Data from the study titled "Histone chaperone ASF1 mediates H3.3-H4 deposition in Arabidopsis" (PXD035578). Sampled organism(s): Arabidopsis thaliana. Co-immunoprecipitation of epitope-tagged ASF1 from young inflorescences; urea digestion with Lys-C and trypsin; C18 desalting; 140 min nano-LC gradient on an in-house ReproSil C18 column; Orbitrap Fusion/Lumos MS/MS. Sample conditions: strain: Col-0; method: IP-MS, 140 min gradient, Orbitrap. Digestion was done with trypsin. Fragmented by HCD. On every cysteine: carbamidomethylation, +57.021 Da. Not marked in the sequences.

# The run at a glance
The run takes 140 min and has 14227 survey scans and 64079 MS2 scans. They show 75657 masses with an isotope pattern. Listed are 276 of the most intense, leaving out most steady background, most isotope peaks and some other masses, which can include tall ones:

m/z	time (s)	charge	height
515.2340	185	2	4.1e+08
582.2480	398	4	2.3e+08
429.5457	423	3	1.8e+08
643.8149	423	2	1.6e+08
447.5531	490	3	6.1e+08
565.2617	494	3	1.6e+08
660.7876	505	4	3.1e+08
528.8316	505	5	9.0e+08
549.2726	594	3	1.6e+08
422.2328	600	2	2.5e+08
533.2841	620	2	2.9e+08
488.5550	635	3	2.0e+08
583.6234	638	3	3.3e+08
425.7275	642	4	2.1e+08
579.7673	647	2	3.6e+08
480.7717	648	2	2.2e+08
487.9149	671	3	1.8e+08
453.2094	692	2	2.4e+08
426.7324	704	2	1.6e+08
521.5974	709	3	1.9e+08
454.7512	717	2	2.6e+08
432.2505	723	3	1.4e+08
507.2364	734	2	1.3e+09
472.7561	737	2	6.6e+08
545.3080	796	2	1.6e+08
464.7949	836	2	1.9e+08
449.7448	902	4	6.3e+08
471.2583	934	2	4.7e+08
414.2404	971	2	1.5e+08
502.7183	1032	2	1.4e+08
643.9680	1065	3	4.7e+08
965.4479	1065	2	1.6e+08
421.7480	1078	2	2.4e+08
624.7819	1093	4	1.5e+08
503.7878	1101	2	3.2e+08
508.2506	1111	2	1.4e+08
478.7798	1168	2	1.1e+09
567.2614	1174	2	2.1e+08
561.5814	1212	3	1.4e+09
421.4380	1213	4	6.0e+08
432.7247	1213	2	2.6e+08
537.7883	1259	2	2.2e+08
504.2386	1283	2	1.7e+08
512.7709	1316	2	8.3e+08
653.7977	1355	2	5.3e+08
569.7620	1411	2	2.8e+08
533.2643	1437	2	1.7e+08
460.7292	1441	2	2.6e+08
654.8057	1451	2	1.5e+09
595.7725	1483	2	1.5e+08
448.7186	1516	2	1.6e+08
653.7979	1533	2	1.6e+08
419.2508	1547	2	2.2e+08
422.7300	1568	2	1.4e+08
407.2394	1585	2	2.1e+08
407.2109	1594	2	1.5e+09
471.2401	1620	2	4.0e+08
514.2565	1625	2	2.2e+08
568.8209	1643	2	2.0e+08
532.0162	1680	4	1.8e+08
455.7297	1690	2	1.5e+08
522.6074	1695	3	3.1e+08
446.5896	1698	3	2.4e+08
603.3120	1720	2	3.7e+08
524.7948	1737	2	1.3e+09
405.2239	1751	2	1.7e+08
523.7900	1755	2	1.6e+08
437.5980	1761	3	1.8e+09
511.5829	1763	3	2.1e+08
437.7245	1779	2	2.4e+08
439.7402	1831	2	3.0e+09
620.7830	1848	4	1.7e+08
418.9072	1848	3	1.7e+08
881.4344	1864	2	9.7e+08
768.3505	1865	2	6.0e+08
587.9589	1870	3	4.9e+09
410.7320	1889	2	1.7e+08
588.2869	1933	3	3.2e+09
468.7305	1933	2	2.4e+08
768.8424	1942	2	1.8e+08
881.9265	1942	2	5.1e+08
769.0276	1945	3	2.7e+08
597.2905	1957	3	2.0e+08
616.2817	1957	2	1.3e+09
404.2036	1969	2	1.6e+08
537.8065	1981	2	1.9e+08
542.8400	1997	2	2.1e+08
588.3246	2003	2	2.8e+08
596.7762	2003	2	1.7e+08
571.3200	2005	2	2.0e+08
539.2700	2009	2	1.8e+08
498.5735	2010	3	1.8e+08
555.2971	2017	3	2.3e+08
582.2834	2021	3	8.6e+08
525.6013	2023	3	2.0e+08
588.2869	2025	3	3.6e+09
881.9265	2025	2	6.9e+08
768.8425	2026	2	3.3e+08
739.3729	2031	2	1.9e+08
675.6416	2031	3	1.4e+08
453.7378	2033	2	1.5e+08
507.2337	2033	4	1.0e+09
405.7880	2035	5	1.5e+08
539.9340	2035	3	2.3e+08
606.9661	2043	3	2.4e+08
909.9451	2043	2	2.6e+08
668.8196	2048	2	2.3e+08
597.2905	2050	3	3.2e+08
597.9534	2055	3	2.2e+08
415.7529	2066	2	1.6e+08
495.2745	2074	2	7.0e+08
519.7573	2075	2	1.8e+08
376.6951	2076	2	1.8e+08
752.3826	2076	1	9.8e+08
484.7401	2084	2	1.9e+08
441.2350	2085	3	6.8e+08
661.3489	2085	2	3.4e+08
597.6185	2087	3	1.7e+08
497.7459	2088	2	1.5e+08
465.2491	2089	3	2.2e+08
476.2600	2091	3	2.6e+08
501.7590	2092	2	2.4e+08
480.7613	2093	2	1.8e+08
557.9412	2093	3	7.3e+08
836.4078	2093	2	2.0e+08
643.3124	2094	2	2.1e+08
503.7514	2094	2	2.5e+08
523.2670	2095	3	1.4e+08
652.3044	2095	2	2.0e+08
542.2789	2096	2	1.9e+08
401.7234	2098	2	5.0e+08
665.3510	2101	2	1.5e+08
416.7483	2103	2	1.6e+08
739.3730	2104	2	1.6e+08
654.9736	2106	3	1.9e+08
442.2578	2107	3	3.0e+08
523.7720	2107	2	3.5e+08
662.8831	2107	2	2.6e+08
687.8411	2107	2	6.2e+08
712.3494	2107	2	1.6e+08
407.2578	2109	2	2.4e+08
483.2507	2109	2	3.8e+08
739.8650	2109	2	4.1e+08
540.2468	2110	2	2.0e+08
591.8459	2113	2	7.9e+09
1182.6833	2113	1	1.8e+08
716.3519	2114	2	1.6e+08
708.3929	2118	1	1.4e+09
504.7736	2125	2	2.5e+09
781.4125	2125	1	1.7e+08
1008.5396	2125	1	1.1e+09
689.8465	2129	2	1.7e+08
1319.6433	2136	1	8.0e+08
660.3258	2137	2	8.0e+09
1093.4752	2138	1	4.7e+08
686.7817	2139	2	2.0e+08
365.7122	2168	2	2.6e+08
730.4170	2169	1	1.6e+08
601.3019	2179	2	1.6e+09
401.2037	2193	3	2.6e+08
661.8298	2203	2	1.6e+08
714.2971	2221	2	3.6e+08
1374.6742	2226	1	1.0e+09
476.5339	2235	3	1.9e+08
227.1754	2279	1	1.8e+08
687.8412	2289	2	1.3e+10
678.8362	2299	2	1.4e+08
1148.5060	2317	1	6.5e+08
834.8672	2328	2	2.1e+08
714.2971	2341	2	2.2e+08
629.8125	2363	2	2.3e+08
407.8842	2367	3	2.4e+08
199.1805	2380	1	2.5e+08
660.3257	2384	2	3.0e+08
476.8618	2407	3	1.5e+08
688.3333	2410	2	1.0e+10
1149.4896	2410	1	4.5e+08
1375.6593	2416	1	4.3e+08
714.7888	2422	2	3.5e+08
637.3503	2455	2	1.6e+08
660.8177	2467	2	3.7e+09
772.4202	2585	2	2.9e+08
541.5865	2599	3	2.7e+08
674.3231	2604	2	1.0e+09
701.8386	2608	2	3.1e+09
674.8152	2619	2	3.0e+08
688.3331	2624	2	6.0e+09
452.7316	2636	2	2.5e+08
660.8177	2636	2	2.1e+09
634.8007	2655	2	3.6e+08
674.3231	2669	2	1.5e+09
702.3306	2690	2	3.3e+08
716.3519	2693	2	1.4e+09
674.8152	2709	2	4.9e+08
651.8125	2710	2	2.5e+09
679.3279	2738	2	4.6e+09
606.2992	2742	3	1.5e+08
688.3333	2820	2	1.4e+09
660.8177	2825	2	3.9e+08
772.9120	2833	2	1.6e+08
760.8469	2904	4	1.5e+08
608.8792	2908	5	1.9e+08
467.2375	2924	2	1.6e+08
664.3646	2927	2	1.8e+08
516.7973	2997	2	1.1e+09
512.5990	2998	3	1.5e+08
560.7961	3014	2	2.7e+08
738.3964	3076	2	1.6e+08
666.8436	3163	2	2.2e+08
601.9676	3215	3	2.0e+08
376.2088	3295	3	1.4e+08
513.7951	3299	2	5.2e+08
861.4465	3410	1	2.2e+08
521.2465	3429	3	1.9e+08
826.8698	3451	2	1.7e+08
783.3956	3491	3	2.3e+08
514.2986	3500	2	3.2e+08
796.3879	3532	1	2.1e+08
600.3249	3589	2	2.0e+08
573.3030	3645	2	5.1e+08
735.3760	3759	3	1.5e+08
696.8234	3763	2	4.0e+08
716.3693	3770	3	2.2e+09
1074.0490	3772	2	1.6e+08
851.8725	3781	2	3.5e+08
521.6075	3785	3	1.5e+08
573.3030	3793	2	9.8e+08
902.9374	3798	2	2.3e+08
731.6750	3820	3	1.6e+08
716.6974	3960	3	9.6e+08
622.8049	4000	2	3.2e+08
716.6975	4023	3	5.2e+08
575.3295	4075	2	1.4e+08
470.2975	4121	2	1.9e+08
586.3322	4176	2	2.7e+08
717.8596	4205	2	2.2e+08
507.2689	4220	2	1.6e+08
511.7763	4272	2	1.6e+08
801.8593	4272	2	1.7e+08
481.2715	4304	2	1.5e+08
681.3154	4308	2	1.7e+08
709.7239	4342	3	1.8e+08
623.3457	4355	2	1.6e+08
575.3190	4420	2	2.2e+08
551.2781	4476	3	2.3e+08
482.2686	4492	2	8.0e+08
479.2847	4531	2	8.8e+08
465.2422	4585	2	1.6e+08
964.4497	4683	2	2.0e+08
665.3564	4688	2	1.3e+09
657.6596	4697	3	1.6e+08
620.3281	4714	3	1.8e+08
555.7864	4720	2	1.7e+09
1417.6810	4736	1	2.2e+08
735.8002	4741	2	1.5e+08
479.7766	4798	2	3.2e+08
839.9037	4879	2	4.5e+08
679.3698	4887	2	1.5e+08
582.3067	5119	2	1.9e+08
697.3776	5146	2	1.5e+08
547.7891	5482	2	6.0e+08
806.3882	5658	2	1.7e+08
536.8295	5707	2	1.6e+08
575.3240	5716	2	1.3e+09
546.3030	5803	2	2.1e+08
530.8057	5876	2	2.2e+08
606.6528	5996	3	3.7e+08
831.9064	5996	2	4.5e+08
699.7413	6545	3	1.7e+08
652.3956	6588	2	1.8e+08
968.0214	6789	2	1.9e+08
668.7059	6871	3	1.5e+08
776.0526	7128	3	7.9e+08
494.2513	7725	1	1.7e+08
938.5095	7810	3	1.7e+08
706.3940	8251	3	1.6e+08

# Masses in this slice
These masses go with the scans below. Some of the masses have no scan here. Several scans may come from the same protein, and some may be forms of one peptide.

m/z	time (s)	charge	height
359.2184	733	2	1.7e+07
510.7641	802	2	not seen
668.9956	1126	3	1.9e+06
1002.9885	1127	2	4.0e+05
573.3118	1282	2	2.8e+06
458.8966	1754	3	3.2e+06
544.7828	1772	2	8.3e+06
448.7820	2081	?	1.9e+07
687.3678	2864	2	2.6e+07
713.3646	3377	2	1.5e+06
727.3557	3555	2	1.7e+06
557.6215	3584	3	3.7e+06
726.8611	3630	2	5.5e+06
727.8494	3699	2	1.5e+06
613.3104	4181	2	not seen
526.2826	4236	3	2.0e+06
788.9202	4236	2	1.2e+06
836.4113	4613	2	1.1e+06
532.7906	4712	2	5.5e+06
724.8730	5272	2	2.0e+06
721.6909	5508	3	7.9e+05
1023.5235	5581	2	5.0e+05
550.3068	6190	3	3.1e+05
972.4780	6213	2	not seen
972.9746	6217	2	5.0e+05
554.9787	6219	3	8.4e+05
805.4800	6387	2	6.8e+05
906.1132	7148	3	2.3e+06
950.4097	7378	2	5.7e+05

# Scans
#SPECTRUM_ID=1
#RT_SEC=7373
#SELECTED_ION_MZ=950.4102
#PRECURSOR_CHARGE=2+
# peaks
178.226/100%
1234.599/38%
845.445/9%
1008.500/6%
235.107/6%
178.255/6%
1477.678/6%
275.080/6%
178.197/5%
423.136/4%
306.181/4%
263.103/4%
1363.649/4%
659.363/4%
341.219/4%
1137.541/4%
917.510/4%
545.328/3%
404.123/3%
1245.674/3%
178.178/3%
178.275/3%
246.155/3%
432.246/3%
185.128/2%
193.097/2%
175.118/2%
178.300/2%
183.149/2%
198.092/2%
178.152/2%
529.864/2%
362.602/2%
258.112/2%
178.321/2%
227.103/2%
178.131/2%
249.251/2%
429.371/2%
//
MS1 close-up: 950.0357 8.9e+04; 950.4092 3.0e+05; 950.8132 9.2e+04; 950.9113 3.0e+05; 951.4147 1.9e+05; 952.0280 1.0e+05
Matched peaks:
| m/z | ion |
|---|---|
| 175.118 | y1 +R |
| 246.155 | y2 +A |
| 545.328 | y4 +WL |
| 659.363 | y5 +N |
| 845.445 | y6 +W |
| 1008.500 | y7 +Y |
| 1137.541 | y8 +E |
| 1234.599 | y9 +P |
| 1363.649 | y10 +E |
| 1477.678 | y11 +N |
| 263.103 | b2 +DF |
| 423.136 | b3 +C |
| 235.107 | a2 |
| 404.123 | internal CNE |
Assignment: DFCNEPEYWNWLAR (99%)

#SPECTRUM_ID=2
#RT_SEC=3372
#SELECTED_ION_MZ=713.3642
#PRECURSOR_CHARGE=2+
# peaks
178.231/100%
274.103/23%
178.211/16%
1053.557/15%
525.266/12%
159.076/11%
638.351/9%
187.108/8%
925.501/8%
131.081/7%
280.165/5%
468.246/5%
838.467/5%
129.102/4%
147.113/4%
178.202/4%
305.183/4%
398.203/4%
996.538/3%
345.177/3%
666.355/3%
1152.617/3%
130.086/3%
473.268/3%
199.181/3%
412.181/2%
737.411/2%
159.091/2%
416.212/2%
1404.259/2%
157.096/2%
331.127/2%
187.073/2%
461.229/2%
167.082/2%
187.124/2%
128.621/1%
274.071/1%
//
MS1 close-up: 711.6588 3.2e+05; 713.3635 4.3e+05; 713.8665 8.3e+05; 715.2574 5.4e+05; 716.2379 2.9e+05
Matched peaks:
| m/z | ion |
|---|---|
| 147.113 | y1 +K |
| 305.183 | y3 +GT |
| 468.246 | y4 +Y |
| 525.266 | y5 +G |
| 638.351 | y6 +I |
| 838.467 | y8 +TV |
| 925.501 | y9 +S |
| 996.538 | y10 +A |
| 1053.557 | y11 +G |
| 1152.617 | y12 +V |
| 159.076 | b2 +SA |
| 274.103 | b3 +D |
| 129.102 | y1-H2O |
| 130.086 | y1-NH3 |
| 412.181 | b5-H2O |
| 131.081 | a2 |
| 157.096 | internal VG |
| 187.073 | internal AD |
Assignment: SADVGASTVIGYGTK (99%)

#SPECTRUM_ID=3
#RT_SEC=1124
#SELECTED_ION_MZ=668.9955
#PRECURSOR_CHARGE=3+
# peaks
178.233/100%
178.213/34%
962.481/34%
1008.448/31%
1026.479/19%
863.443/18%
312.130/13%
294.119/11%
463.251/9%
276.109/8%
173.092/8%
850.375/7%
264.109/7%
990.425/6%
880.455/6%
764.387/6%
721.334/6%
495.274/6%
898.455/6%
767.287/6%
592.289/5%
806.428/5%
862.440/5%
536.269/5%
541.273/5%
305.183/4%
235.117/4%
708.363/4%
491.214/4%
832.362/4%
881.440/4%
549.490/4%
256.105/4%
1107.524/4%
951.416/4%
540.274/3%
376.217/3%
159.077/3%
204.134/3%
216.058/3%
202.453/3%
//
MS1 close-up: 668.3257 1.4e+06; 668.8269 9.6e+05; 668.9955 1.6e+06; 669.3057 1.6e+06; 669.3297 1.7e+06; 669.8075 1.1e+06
Matched peaks:
| m/z | ion |
|---|---|
| 463.251 | y4 |
| 592.289 | y5 +E |
| 721.334 | y6 +E |
| 850.375 | y7 +E |
| 951.416 | y8 +T |
| 1008.448 | y9 +G |
| 1107.524 | y10 +V |
| 173.092 | b2 +TA |
| 898.455 | b9 |
| 832.362 | y7-H2O |
| 990.425 | y9-H2O |
| 880.455 | b9-H2O |
| 881.440 | b9-NH3 |
Assignment: TAVKPADQSVGTEEETNTK (90%)

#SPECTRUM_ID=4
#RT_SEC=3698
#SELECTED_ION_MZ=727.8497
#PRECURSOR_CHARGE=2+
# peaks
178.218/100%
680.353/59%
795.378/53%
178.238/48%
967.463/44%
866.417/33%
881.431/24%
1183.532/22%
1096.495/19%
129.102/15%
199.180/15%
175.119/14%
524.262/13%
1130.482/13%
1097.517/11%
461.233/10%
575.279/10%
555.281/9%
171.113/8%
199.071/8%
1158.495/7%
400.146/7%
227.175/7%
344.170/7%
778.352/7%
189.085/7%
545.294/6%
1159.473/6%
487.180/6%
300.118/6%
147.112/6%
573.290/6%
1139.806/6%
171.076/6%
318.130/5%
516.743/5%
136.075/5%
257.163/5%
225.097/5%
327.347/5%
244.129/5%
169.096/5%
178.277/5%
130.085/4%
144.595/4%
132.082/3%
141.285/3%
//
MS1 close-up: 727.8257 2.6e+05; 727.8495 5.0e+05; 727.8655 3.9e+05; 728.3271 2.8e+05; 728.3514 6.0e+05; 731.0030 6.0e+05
Matched peaks:
| m/z | ion |
|---|---|
| 175.119 | y1 +R |
| 524.262 | y3 +YW |
| 680.353 | y5 +GV |
| 795.378 | y6 +N[+0.9840] |
| 866.417 | y7 +A |
| 967.463 | y8 +T |
| 1183.532 | y10 +SE |
| 171.113 | b2 +LG |
| 344.170 | y2-NH3 |
| 778.352 | y6-NH3 |
| 171.076 | internal TS-H2O |
| 189.085 | internal TS |
| 300.118 | internal TSE-H2O |
| 318.130 | internal TSE |
| 136.075 | immonium Y |
Assignment: LGTSETAN[+0.9840]GVYWR (99%)

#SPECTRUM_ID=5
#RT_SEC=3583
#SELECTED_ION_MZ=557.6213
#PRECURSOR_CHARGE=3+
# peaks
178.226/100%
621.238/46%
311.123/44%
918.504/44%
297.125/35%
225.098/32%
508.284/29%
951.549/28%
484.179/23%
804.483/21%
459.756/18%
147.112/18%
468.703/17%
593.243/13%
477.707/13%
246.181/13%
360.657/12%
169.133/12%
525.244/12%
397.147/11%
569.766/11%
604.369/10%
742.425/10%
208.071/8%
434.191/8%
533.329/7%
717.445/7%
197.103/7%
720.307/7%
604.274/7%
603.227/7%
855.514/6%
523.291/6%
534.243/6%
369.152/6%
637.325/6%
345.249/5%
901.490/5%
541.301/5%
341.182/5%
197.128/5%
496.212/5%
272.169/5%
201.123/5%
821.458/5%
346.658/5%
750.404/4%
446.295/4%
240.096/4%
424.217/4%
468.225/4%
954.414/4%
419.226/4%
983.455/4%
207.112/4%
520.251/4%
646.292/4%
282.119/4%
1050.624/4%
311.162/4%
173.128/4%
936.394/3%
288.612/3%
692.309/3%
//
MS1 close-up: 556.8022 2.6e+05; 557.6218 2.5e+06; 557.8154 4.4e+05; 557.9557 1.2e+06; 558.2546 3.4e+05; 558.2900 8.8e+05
Matched peaks:
| m/z | ion |
|---|---|
| 147.112 | y1 +K |
| 246.181 | y2 +V |
| 345.249 | y3 +V |
| 173.128 | y3++ |
| 446.295 | y4 +T |
| 533.329 | y5 +S |
| 604.369 | y6 +A |
| 717.445 | y7 +L |
| 804.483 | y8 +S |
| 951.549 | y9 +F |
| 1050.624 | y10 +V |
| 225.098 | b2 +SH |
| 282.119 | b3 +G |
| 369.152 | b4 +S |
| 484.179 | b5 +D |
| 621.238 | b6 +H |
| 311.123 | b6++ |
| 720.307 | b7 +V |
| 360.657 | b7++ |
| 434.191 | b8++ +F |
| 954.414 | b9 +S |
| 477.707 | b9++ |
| 534.243 | b10++ +L |
| 569.766 | b11++ +A |
| 603.227 | b6-H2O |
| 936.394 | b9-H2O |
| 468.703 | b9-H2O++ |
| 525.244 | b10-H2O++ |
| 604.274 | b12-H2O++ |
| 197.103 | a2 |
| 593.243 | a6 |
| 692.309 | a7 |
| 201.123 | internal SL |
| 397.147 | internal HGSD |
| 419.226 | internal FSLA |
Assignment: SHGSDHVFSLASTVVK (99%)

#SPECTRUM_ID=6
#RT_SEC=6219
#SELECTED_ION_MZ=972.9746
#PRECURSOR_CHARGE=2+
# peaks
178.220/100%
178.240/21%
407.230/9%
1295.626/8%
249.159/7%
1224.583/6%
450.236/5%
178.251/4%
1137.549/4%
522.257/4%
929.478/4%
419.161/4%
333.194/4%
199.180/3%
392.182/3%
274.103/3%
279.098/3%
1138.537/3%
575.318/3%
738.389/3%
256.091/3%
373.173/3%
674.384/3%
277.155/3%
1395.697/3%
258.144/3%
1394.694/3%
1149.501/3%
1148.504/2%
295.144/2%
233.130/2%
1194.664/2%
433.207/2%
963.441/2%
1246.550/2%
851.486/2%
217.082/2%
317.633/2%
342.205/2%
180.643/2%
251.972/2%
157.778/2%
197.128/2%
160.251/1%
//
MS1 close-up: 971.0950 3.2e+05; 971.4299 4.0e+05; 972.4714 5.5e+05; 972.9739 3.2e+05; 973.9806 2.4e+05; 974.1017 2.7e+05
Matched peaks:
| m/z | ion |
|---|---|
| 333.194 | y2 +WK |
| 575.318 | y4 +EL |
| 674.384 | y5 +V |
| 1137.549 | y9 |
| 1224.583 | y10 +S |
| 1295.626 | y11 +A |
| 1394.694 | y12 +V |
| 277.155 | b2 +LY |
| 392.182 | b3 +D |
| 249.159 | a2 |
| 1395.697 | y12 isotope |
Assignment: LYDSAVASYGQDVELWK picked at isotope +1 (99%)

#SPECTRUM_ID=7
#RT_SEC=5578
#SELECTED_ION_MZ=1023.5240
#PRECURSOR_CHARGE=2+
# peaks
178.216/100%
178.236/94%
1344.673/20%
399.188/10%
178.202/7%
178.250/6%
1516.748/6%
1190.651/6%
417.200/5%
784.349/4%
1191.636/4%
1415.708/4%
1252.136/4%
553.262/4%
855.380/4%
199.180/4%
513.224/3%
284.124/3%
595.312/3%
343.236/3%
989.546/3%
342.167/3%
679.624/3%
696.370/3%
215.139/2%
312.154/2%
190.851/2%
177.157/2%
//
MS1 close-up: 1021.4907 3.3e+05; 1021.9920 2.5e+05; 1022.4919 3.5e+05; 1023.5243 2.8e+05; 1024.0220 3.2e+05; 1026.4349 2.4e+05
Matched peaks:
| m/z | ion |
|---|---|
| 343.236 | y3 +PVK |
| 1344.673 | y13 |
| 1415.708 | y14 +A |
| 1516.748 | y15 +T |
| 417.200 | b4 |
| 399.188 | b4-H2O |
Assignment: SDLTITAPGETQAAEAFPVK (90%)

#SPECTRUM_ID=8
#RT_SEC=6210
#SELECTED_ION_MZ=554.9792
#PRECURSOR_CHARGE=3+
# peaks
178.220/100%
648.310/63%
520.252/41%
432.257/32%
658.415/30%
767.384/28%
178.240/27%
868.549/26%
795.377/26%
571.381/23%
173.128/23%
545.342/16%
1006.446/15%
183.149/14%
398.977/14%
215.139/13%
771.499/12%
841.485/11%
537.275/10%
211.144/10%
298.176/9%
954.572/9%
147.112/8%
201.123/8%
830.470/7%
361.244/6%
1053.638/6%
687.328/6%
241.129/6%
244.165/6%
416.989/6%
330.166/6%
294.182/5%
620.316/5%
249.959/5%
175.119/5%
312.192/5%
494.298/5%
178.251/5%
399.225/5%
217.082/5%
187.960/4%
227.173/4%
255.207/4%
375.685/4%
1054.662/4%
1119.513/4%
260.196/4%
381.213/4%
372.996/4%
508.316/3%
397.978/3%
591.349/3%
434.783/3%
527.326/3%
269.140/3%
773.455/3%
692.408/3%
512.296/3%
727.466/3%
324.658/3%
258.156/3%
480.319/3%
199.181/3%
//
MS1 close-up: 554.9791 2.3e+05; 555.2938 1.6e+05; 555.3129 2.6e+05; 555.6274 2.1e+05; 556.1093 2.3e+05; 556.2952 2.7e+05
Matched peaks:
| m/z | ion |
|---|---|
| 147.112 | y1 +K |
| 260.196 | y2 +L |
| 361.244 | y3 +T |
| 571.381 | y5 +PL |
| 658.415 | y6 +S |
| 771.499 | y7 +L |
| 868.549 | y8 +P |
| 434.783 | y8++ |
| 508.316 | y9++ +F |
| 258.156 | b2 +TR |
| 520.252 | b4 +FD |
| 648.310 | b5 +Q |
| 324.658 | b5++ |
| 795.377 | b6 +F |
| 241.129 | b2-NH3 |
| 620.316 | a5 |
| 767.384 | a6 |
| 294.182 | internal PLT-H2O |
| 298.176 | internal PLS |
| 312.192 | internal PLT |
| 399.225 | internal SPLT |
Assignment: TRFDQFPLSPLTLK (99%)

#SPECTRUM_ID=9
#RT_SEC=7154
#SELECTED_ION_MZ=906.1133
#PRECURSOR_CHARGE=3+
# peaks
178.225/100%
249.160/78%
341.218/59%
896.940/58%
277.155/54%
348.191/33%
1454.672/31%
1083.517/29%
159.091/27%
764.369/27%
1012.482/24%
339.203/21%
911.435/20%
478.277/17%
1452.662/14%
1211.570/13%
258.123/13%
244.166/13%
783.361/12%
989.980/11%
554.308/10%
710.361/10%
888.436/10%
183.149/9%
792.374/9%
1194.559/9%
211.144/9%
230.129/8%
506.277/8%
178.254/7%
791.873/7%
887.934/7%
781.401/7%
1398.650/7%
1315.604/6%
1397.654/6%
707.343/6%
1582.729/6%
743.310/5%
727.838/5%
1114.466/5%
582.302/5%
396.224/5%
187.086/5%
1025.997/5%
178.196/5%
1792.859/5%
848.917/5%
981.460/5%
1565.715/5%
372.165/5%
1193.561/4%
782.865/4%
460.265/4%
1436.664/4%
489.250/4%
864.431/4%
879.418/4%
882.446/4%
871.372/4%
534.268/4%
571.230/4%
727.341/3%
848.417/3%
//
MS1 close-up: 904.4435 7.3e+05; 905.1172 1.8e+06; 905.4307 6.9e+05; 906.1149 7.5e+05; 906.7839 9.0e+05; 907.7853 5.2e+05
Matched peaks: none made
Assignment: none found

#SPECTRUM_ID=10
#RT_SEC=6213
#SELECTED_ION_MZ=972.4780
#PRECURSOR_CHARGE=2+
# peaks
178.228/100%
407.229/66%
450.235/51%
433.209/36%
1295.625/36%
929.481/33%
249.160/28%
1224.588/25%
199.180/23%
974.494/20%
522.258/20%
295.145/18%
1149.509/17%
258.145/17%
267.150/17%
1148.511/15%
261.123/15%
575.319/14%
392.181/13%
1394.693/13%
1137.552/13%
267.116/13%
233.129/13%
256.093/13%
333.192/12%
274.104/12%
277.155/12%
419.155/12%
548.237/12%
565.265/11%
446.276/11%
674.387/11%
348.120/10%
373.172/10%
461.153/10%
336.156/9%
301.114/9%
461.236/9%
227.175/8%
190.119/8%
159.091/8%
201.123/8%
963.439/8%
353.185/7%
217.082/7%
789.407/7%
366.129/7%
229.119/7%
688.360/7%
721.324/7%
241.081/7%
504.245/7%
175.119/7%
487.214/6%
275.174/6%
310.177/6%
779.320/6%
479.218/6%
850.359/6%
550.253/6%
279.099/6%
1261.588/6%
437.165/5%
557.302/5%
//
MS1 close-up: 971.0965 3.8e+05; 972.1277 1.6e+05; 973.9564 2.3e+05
Matched peaks:
| m/z | ion |
|---|---|
| 333.192 | y2 +WK |
| 446.276 | y3 +L |
| 575.319 | y4 +E |
| 674.387 | y5 +V |
| 789.407 | y6 +D |
| 974.494 | y8 +GQ |
| 1137.552 | y9 +Y |
| 1224.588 | y10 +S |
| 1295.625 | y11 +A |
| 1394.693 | y12 +V |
| 277.155 | b2 +LY |
| 392.181 | b3 +D |
| 479.218 | b4 +S |
| 550.253 | b5 +A |
| 557.302 | y4-H2O |
| 249.160 | a2 |
| 522.258 | a5 |
| 256.093 | internal DSA-H2O |
| 258.145 | internal SAV |
| 274.104 | internal DSA |
| 301.114 | internal GQD |
| 348.120 | internal YDS-H2O |
| 366.129 | internal YDS |
| 373.172 | internal DSAV |
| 437.165 | internal YDSA |
| 159.091 | immonium W |
Assignment: LYDSAVASYGQDVELWK (99%)

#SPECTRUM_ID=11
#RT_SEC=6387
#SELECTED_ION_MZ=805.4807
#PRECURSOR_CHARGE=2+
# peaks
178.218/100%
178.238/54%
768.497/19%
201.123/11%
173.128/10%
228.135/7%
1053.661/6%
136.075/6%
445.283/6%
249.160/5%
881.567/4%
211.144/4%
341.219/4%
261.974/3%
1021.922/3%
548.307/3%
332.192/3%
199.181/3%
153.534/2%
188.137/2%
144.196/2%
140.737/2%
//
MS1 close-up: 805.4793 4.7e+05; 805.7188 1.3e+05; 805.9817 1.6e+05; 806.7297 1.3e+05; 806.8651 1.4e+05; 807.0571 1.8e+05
Matched peaks:
| m/z | ion |
|---|---|
| 332.192 | y3 +QGK |
| 768.497 | y7 |
| 1053.661 | y10 +ATL |
| 201.123 | b2 +TV |
| 173.128 | a2 |
Assignment: TVVQEATLPLILQGK (45%) / TVVQEATLPIILQGK (45%)
The sequence fits with Ile and with Leu.

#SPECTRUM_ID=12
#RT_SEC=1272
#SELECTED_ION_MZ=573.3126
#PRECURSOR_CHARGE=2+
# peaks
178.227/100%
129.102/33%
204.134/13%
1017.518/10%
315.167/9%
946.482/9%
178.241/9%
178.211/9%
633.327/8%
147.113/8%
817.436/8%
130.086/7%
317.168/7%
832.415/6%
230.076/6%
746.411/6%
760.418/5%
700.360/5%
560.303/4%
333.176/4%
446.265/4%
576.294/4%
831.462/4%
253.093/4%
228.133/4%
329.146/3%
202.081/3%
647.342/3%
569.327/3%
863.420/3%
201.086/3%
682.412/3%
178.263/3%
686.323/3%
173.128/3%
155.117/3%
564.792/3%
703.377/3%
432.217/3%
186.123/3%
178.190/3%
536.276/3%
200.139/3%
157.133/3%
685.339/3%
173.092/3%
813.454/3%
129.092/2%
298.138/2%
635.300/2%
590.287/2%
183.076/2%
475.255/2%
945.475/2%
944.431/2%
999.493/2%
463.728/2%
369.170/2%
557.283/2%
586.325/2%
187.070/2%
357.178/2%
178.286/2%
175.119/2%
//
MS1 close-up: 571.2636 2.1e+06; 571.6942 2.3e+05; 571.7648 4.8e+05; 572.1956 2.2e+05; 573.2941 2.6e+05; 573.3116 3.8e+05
Matched peaks:
| m/z | ion |
|---|---|
| 147.113 | y1 +K |
| 204.134 | y2 +G |
| 333.176 | y3 +E |
| 446.265 | y4 +L |
| 560.303 | y5 +N |
| 760.418 | y7 +SL |
| 831.462 | y8 +A |
| 946.482 | y9 +D |
| 1017.518 | y10 +A |
| 200.139 | b2 +KA |
| 315.167 | b3 +D |
| 586.325 | b6 +ASL |
| 700.360 | b7 +N |
| 813.454 | b8 +L |
| 129.102 | y1-H2O |
| 130.086 | y1-NH3 |
| 186.123 | y2-H2O |
| 298.138 | b3-NH3 |
| 564.792 | parent-NH3++ |
| 357.178 | internal NLE |
Assignment: KADASLNLEGK (99%)

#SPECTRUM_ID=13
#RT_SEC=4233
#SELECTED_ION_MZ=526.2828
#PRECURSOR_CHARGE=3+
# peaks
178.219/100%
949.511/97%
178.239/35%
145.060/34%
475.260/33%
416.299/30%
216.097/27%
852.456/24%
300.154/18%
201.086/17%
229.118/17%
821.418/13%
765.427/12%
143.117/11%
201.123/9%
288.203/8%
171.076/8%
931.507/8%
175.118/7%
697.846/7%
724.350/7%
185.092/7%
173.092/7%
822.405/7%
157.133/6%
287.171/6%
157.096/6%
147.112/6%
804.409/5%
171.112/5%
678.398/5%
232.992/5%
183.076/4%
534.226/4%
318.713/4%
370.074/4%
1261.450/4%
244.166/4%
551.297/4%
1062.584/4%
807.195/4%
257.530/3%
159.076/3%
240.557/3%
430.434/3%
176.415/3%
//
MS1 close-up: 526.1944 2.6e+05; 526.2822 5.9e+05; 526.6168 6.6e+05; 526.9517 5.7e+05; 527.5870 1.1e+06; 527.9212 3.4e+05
Matched peaks:
| m/z | ion |
|---|---|
| 147.112 | y1 +K |
| 416.299 | y3 +LR |
| 678.398 | y5 +FD |
| 765.427 | y6 +S |
| 852.456 | y7 +S |
| 949.511 | y8 +P |
| 475.260 | y8++ |
| 1062.584 | y9 +I |
| 145.060 | b2 +SG |
| 216.097 | b3 +A |
| 931.507 | y8-H2O |
| 143.117 | internal AV-CO |
| 157.096 | internal PS-CO |
| 171.112 | internal AV |
| 173.092 | internal EA-CO |
| 183.076 | internal EA-H2O |
| 185.092 | internal PS |
| 201.086 | internal EA |
| 201.123 | internal VE-CO |
| 229.118 | internal VE |
| 300.154 | internal AVE |
Assignment: SGAVEAIPSSFDLRK (99%)

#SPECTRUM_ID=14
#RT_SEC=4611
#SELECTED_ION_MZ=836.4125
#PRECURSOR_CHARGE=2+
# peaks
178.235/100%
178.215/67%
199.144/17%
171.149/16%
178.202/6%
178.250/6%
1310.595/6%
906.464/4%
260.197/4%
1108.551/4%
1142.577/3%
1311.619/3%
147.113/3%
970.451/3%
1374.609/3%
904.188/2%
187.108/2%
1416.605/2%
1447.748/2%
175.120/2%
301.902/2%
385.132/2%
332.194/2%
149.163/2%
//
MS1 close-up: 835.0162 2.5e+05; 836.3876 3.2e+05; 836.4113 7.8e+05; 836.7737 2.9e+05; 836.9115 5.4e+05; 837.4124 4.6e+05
Matched peaks:
| m/z | ion |
|---|---|
| 147.113 | y1 +K |
| 260.197 | y2 +L |
| 970.451 | y8 |
| 1374.609 | y12 |
| 199.144 | b2 +VV |
| 1108.551 | y10-CH4SO |
| 171.149 | a2 |
Assignment: VVVSDTTGDM[+15.9949]YLDLK (85%)

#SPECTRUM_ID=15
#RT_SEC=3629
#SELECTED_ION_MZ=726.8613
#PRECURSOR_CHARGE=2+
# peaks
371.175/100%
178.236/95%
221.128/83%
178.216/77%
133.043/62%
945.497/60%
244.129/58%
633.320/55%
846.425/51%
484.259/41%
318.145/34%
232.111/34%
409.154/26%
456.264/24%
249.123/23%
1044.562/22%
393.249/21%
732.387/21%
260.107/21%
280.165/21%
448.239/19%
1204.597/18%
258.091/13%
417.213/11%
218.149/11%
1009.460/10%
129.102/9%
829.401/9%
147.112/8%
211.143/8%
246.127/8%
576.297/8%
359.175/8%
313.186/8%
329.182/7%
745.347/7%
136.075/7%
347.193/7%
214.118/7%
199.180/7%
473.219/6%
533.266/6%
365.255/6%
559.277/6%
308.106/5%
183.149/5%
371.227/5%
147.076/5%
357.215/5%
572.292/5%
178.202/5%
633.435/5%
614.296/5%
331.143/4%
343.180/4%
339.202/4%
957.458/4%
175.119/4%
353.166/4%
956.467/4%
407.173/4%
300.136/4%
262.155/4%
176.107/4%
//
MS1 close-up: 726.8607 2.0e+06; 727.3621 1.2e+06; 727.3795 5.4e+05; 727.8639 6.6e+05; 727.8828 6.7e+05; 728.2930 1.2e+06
Matched peaks:
| m/z | ion |
|---|---|
| 147.112 | y1 +K |
| 218.149 | y2 +A |
| 347.193 | y3 +E |
| 448.239 | y4 +T |
| 576.297 | y5 +Q |
| 633.320 | y6 +G |
| 732.387 | y7 +V |
| 846.425 | y8 +N |
| 945.497 | y9 +V |
| 1044.562 | y10 +V |
| 1204.597 | y11 +C |
| 249.123 | b2 +TF |
| 409.154 | b3 +C |
| 129.102 | y1-H2O |
| 329.182 | y3-H2O |
| 829.401 | y8-NH3 |
| 221.128 | a2 |
| 313.186 | internal VVN |
| 359.175 | internal CVV |
| 407.173 | internal FCV |
| 473.219 | internal CVVN |
| 133.043 | immonium C(cam) |
Assignment: TFCVVNVGQTEAK (99%)

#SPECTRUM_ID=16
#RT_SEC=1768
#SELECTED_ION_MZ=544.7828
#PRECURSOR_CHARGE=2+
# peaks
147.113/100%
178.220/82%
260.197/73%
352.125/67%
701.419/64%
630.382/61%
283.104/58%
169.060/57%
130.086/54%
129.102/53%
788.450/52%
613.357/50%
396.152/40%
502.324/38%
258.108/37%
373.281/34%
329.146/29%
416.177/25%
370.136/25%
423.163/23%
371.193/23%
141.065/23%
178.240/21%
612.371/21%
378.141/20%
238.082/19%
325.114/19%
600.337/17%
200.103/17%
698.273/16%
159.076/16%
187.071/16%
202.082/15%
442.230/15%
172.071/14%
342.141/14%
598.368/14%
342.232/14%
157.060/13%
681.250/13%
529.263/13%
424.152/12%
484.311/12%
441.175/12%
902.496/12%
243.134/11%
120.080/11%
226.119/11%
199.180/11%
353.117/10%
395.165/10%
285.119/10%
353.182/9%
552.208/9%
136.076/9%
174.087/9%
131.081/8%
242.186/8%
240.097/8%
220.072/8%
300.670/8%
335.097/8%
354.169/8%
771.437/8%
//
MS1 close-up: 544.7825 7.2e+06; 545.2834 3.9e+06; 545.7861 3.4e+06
Matched peaks:
| m/z | ion |
|---|---|
| 147.113 | y1 +K |
| 260.197 | y2 +L |
| 373.281 | y3 +I |
| 502.324 | y4 +E |
| 630.382 | y5 +Q |
| 701.419 | y6 +A |
| 788.450 | y7 +S |
| 902.496 | y8 +N |
| 187.071 | b2 +EG |
| 129.102 | y1-H2O |
| 130.086 | y1-NH3 |
| 242.186 | y2-H2O |
| 484.311 | y4-H2O |
| 612.371 | y5-H2O |
| 613.357 | y5-NH3 |
| 169.060 | b2-H2O |
| 283.104 | b3-H2O |
| 370.136 | b4-H2O |
| 441.175 | b5-H2O |
| 698.273 | b7-H2O |
| 159.076 | a2 |
| 172.071 | internal GN |
| 174.087 | internal NS-CO |
| 200.103 | internal AQ |
| 202.082 | internal NS |
| 240.097 | internal QE-H2O |
| 243.134 | internal EI |
| 258.108 | internal QE |
| 329.146 | internal AQE |
| 353.182 | internal QEI-H2O |
| 371.193 | internal QEI |
| 416.177 | internal SAQE |
| 442.230 | internal AQEI |
Assignment: EGNSAQEILK (99%)

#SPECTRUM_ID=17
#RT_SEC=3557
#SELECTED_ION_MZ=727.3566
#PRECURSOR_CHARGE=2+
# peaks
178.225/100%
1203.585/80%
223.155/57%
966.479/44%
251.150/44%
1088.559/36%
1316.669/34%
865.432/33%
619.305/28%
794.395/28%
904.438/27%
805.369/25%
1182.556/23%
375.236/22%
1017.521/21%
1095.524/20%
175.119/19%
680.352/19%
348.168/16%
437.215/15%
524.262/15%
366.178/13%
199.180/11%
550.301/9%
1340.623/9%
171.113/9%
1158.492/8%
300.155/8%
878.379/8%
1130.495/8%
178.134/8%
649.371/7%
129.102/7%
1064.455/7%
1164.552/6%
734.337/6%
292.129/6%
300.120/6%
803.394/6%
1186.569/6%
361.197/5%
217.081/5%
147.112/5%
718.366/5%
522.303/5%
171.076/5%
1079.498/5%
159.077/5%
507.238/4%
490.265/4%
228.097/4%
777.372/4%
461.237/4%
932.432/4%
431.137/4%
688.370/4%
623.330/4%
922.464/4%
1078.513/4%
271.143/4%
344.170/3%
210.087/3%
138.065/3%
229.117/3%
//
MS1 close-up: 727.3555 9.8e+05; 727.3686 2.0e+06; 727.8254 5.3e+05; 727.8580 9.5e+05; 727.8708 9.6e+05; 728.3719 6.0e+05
Relative to scan 4, this peptide measures about 0.99 Da lighter. Shared peaks include that scan's b2, y1, y3 and y5. Moved by the same mass: that scan's y6 to 794.395, y7 to 865.432, y8 to 966.479, y10 to 1182.556.
Matched peaks:
| m/z | ion |
|---|---|
| 175.119 | y1 +R |
| 361.197 | y2 +W |
| 524.262 | y3 +Y |
| 623.330 | y4 +V |
| 680.352 | y5 +G |
| 794.395 | y6 +N |
| 865.432 | y7 +A |
| 966.479 | y8 +T |
| 1095.524 | y9 +E |
| 1182.556 | y10 +S |
| 1340.623 | y12 +GT |
| 171.113 | b2 +LG |
| 344.170 | y2-NH3 |
| 507.238 | y3-NH3 |
| 777.372 | y6-NH3 |
| 1164.552 | y10-H2O |
| 271.143 | internal NGV |
Assignment: LGTSETANGVYWR (99%)

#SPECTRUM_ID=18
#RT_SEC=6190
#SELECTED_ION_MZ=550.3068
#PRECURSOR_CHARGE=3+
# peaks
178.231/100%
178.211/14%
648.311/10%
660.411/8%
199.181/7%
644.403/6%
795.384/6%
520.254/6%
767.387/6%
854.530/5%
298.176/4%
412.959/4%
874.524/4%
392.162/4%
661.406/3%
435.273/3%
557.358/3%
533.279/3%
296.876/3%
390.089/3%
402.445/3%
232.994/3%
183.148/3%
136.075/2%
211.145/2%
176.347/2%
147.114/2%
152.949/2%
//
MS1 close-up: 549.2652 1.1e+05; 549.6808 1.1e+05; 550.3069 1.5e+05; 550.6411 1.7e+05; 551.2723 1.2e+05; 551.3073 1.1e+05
Matched peaks:
| m/z | ion |
|---|---|
| 147.114 | y1 +K |
| 557.358 | y5 |
| 644.403 | y6 +S |
| 854.530 | y8 +PL |
| 520.254 | b4 |
| 648.311 | b5 +Q |
| 795.384 | b6 +F |
| 767.387 | a6 |
Assignment: TRFDQFPLSPLSLK (90%)

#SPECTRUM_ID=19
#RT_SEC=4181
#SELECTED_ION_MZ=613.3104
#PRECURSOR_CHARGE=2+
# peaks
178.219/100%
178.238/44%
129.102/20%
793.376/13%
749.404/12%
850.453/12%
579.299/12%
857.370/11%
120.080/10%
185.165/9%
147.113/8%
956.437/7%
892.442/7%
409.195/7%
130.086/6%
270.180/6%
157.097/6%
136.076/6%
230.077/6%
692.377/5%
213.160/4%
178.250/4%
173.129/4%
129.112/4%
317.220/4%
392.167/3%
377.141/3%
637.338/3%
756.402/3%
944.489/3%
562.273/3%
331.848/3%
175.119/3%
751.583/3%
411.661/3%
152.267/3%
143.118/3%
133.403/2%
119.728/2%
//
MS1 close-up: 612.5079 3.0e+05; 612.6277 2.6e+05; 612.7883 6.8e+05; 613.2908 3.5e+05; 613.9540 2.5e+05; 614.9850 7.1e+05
Matched peaks:
| m/z | ion |
|---|---|
| 147.113 | y1 +K |
| 857.370 | y7 |
| 956.437 | y8 +V |
| 157.097 | b2 +GV |
| 270.180 | b3 +L |
| 130.086 | y1-NH3 |
| 793.376 | y7-CH4SO |
| 892.442 | y8-CH4SO |
| 129.102 | a2 |
| 136.076 | immonium Y |
Assignment: GVLVDDIM[+15.9949]GYK (75%)

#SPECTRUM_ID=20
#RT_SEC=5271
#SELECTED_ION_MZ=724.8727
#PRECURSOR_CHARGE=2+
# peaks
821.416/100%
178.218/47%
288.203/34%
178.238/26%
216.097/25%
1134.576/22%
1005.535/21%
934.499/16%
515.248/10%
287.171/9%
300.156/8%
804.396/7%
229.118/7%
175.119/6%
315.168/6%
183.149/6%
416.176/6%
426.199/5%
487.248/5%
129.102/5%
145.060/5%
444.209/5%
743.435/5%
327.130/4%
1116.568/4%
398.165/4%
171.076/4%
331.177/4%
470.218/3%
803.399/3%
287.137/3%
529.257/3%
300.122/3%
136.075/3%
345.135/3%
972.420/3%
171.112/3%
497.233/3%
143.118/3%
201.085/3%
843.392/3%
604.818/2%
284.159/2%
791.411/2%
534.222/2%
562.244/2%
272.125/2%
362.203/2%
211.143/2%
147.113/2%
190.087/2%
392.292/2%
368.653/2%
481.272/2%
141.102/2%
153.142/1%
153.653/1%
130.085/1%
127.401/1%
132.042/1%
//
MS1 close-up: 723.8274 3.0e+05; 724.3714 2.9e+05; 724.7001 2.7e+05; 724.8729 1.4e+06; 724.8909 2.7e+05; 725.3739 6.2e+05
Relative to scan 13, the neutral mass is about 128.10 Da lighter. The peaks in common include scan 13's b2 and b3. Shifted by that mass: that scan's y3 to 288.203 (y2 here), y8 to 821.416 (y7 here), y9 to 934.499 (y8 here).
Matched peaks:
| m/z | ion |
|---|---|
| 175.119 | y1 +R |
| 288.203 | y2 +L |
| 821.416 | y7 |
| 934.499 | y8 +I |
| 1005.535 | y9 +A |
| 1134.576 | y10 +E |
| 145.060 | b2 +SG |
| 216.097 | b3 +A |
| 315.168 | b4 +V |
| 444.209 | b5 +E |
| 515.248 | b6 +A |
| 803.399 | y7-H2O |
| 804.396 | y7-NH3 |
| 1116.568 | y10-H2O |
| 426.199 | b5-H2O |
| 497.233 | b6-H2O |
| 287.171 | a4 |
| 487.248 | a6 |
| 143.118 | internal AV-CO |
| 171.112 | internal AV |
| 183.149 | internal IP-CO |
| 201.085 | internal EA |
| 211.143 | internal IP |
| 229.118 | internal VE |
| 272.125 | internal PSS |
| 300.156 | internal AVE |
| 534.222 | internal PSSFD |
Assignment: SGAVEAIPSSFDLR (99%)

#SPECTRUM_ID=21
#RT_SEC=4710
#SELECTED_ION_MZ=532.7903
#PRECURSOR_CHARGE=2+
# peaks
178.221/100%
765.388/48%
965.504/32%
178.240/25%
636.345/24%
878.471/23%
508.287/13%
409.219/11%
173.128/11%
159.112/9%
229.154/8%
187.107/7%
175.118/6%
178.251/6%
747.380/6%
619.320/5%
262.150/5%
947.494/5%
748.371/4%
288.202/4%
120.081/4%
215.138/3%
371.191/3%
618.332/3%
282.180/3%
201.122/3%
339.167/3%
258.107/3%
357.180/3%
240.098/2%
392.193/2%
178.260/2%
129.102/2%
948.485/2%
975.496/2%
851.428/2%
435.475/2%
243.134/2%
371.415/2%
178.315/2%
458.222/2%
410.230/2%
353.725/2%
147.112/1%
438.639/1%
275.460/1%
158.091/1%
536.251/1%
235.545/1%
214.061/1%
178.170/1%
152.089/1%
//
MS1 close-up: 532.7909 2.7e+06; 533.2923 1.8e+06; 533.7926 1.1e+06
Matched peaks:
| m/z | ion |
|---|---|
| 175.118 | y1 +R |
| 262.150 | y2 +S |
| 409.219 | y3 +F |
| 508.287 | y4 +V |
| 636.345 | y5 +Q |
| 765.388 | y6 +E |
| 878.471 | y7 +I |
| 965.504 | y8 +S |
| 187.107 | b2 +VS |
| 158.091 | y1-NH3 |
| 392.193 | y3-NH3 |
| 618.332 | y5-H2O |
| 619.320 | y5-NH3 |
| 747.380 | y6-H2O |
| 947.494 | y8-H2O |
| 948.485 | y8-NH3 |
| 282.180 | b3-H2O |
| 159.112 | a2 |
| 173.128 | internal SI-CO |
| 201.122 | internal SI |
| 215.138 | internal IE-CO |
| 240.098 | internal EQ-H2O |
| 243.134 | internal IE |
| 258.107 | internal EQ |
| 371.191 | internal IEQ |
| 458.222 | internal SIEQ |
| 120.081 | immonium F |
Assignment: VSIEQVFSR (99%)

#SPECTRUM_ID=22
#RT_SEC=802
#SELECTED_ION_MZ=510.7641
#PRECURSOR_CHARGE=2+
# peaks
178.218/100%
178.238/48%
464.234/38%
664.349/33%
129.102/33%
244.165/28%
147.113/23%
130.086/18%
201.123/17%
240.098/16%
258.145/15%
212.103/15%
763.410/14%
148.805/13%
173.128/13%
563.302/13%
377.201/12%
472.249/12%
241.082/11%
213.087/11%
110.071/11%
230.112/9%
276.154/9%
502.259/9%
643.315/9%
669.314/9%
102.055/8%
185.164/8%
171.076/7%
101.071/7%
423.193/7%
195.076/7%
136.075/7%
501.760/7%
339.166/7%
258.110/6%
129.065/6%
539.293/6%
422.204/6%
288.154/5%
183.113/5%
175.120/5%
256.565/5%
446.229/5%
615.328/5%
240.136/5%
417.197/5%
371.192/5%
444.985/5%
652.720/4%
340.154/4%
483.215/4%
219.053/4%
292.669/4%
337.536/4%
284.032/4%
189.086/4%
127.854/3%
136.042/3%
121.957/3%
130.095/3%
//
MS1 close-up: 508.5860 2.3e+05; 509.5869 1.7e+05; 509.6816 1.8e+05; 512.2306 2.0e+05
Matched peaks:
| m/z | ion |
|---|---|
| 147.113 | y1 +K |
| 276.154 | y2 +E |
| 377.201 | y3 +T |
| 464.234 | y4 +S |
| 563.302 | y5 +V |
| 664.349 | y6 +T |
| 258.110 | b2 +QE |
| 129.102 | y1-H2O |
| 130.086 | y1-NH3 |
| 258.145 | y2-H2O |
| 240.098 | b2-H2O |
| 241.082 | b2-NH3 |
| 339.166 | b3-H2O |
| 101.071 | a1 |
| 230.112 | a2 |
| 501.760 | parent-H2O++ |
| 288.154 | internal TVS |
| 417.197 | internal VSTE |
| 102.055 | immonium E |
Assignment: QEVTVSTEK (99%)

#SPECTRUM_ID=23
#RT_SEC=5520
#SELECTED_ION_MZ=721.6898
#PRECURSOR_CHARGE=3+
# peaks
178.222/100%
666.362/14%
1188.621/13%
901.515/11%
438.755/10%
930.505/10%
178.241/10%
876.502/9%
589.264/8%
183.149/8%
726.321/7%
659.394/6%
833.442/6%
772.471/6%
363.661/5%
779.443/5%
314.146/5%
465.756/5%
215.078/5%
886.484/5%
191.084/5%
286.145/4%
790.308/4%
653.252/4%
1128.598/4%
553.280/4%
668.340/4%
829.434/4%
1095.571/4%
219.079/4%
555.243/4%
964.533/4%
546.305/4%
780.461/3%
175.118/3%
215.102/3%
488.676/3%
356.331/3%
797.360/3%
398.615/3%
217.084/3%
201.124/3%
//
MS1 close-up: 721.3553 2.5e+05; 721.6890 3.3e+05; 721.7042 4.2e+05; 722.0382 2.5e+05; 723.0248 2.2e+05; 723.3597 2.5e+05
Matched peaks:
| m/z | ion |
|---|---|
| 175.118 | y1 +R |
| 653.252 | y5 |
| 790.308 | y6 +H |
| 546.305 | b4 |
| 659.394 | b5 +I |
| 772.471 | b6 +L |
| 901.515 | b7 +E |
| 1188.621 | b10 +ATD |
Assignment: RFLEILEATDLAHSDEM[+15.9949]R picked at isotope +1 (90%)

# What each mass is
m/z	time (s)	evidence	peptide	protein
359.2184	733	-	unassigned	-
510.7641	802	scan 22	QEVTVSTEK	BIN4
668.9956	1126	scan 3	TAVKPADQSVGTEEETNTK	BIN4
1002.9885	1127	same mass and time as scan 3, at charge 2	TAVKPADQSVGTEEETNTK	BIN4
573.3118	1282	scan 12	KADASLNLEGK	a variant or close relative of BIN4
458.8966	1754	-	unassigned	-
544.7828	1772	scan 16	EGNSAQEILK	BIN4
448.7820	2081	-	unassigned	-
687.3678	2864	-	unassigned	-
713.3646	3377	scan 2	SADVGASTVIGYGTK	Translation initiation factor eIF2B subunit epsilon (O64760)
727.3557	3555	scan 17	LGTSETANGVYWR	hypothetical protein (A0A7G2F1J9)
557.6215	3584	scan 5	SHGSDHVFSLASTVVK	hypothetical protein (A0A7G2F1J9)
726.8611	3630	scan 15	TFCVVNVGQTEAK	BIN4
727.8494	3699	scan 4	LGTSETAN[+0.9840]GVYWR	hypothetical protein (A0A7G2F1J9)
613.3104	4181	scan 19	GVLVDDIM[+15.9949]GYK (uncertain)	Translation initiation factor eIF2B subunit epsilon (O64760), if the peptide is right
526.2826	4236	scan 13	SGAVEAIPSSFDLRK	hypothetical protein (A0A7G2F1J9)
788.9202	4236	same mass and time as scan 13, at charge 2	SGAVEAIPSSFDLRK	hypothetical protein (A0A7G2F1J9)
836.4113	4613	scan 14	VVVSDTTGDM[+15.9949]YLDLK	BIN4
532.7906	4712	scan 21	VSIEQVFSR	BIN4
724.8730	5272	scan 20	SGAVEAIPSSFDLR	hypothetical protein (A0A7G2F1J9)
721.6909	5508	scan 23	RFLEILEATDLAHSDEM[+15.9949]R picked at isotope +1	hypothetical protein (A0A7G2F1J9)
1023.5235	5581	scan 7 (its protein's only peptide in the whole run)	SDLTITAPGETQAAEAFPVK	DDM1 (rests on one peptide)
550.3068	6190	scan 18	TRFDQFPLSPLSLK	RNA helicase (A0A7G2FC71)
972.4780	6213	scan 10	LYDSAVASYGQDVELWK	hypothetical protein (A0A7G2F1J9)
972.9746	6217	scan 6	LYDSAVASYGQDVELWK picked at isotope +1	hypothetical protein (A0A7G2F1J9)
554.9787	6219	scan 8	TRFDQFPLSPLTLK	RNA helicase (A0A7G2FC71)
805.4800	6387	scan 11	TVVQEATLPLILQGK (I or L uncertain)	RNA helicase (A0A7G2FC71) (or a close relative)
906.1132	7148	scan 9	unassigned	-
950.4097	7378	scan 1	DFCNEPEYWNWLAR	hypothetical protein (A0A7G2F1J9)

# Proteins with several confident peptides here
- Scans 1, 4, 5, 6, 10, 13, 17, 20 and 23: 7 peptides of hypothetical protein (AT9943_LOCUS16923, A0A7G2F1J9). These scans cover residues 286-318, 328-341, 539-554, 608-624 and 633-645 of its 658 residues.
- Scans 3, 12, 14, 15, 16, 21 and 22: 7 peptides of DNA-binding protein BIN4 (BIN4, Q9FLU1) or of its close relatives.
- Scans 8, 11 and 18: 3 peptides of RNA helicase (AT9943_LOCUS18679, A0A7G2FC71). These scans cover residues 1079-1092, 1103-1117 and 1647-1660 of its 2139 residues. 1 of the peptides could also come from a close relative.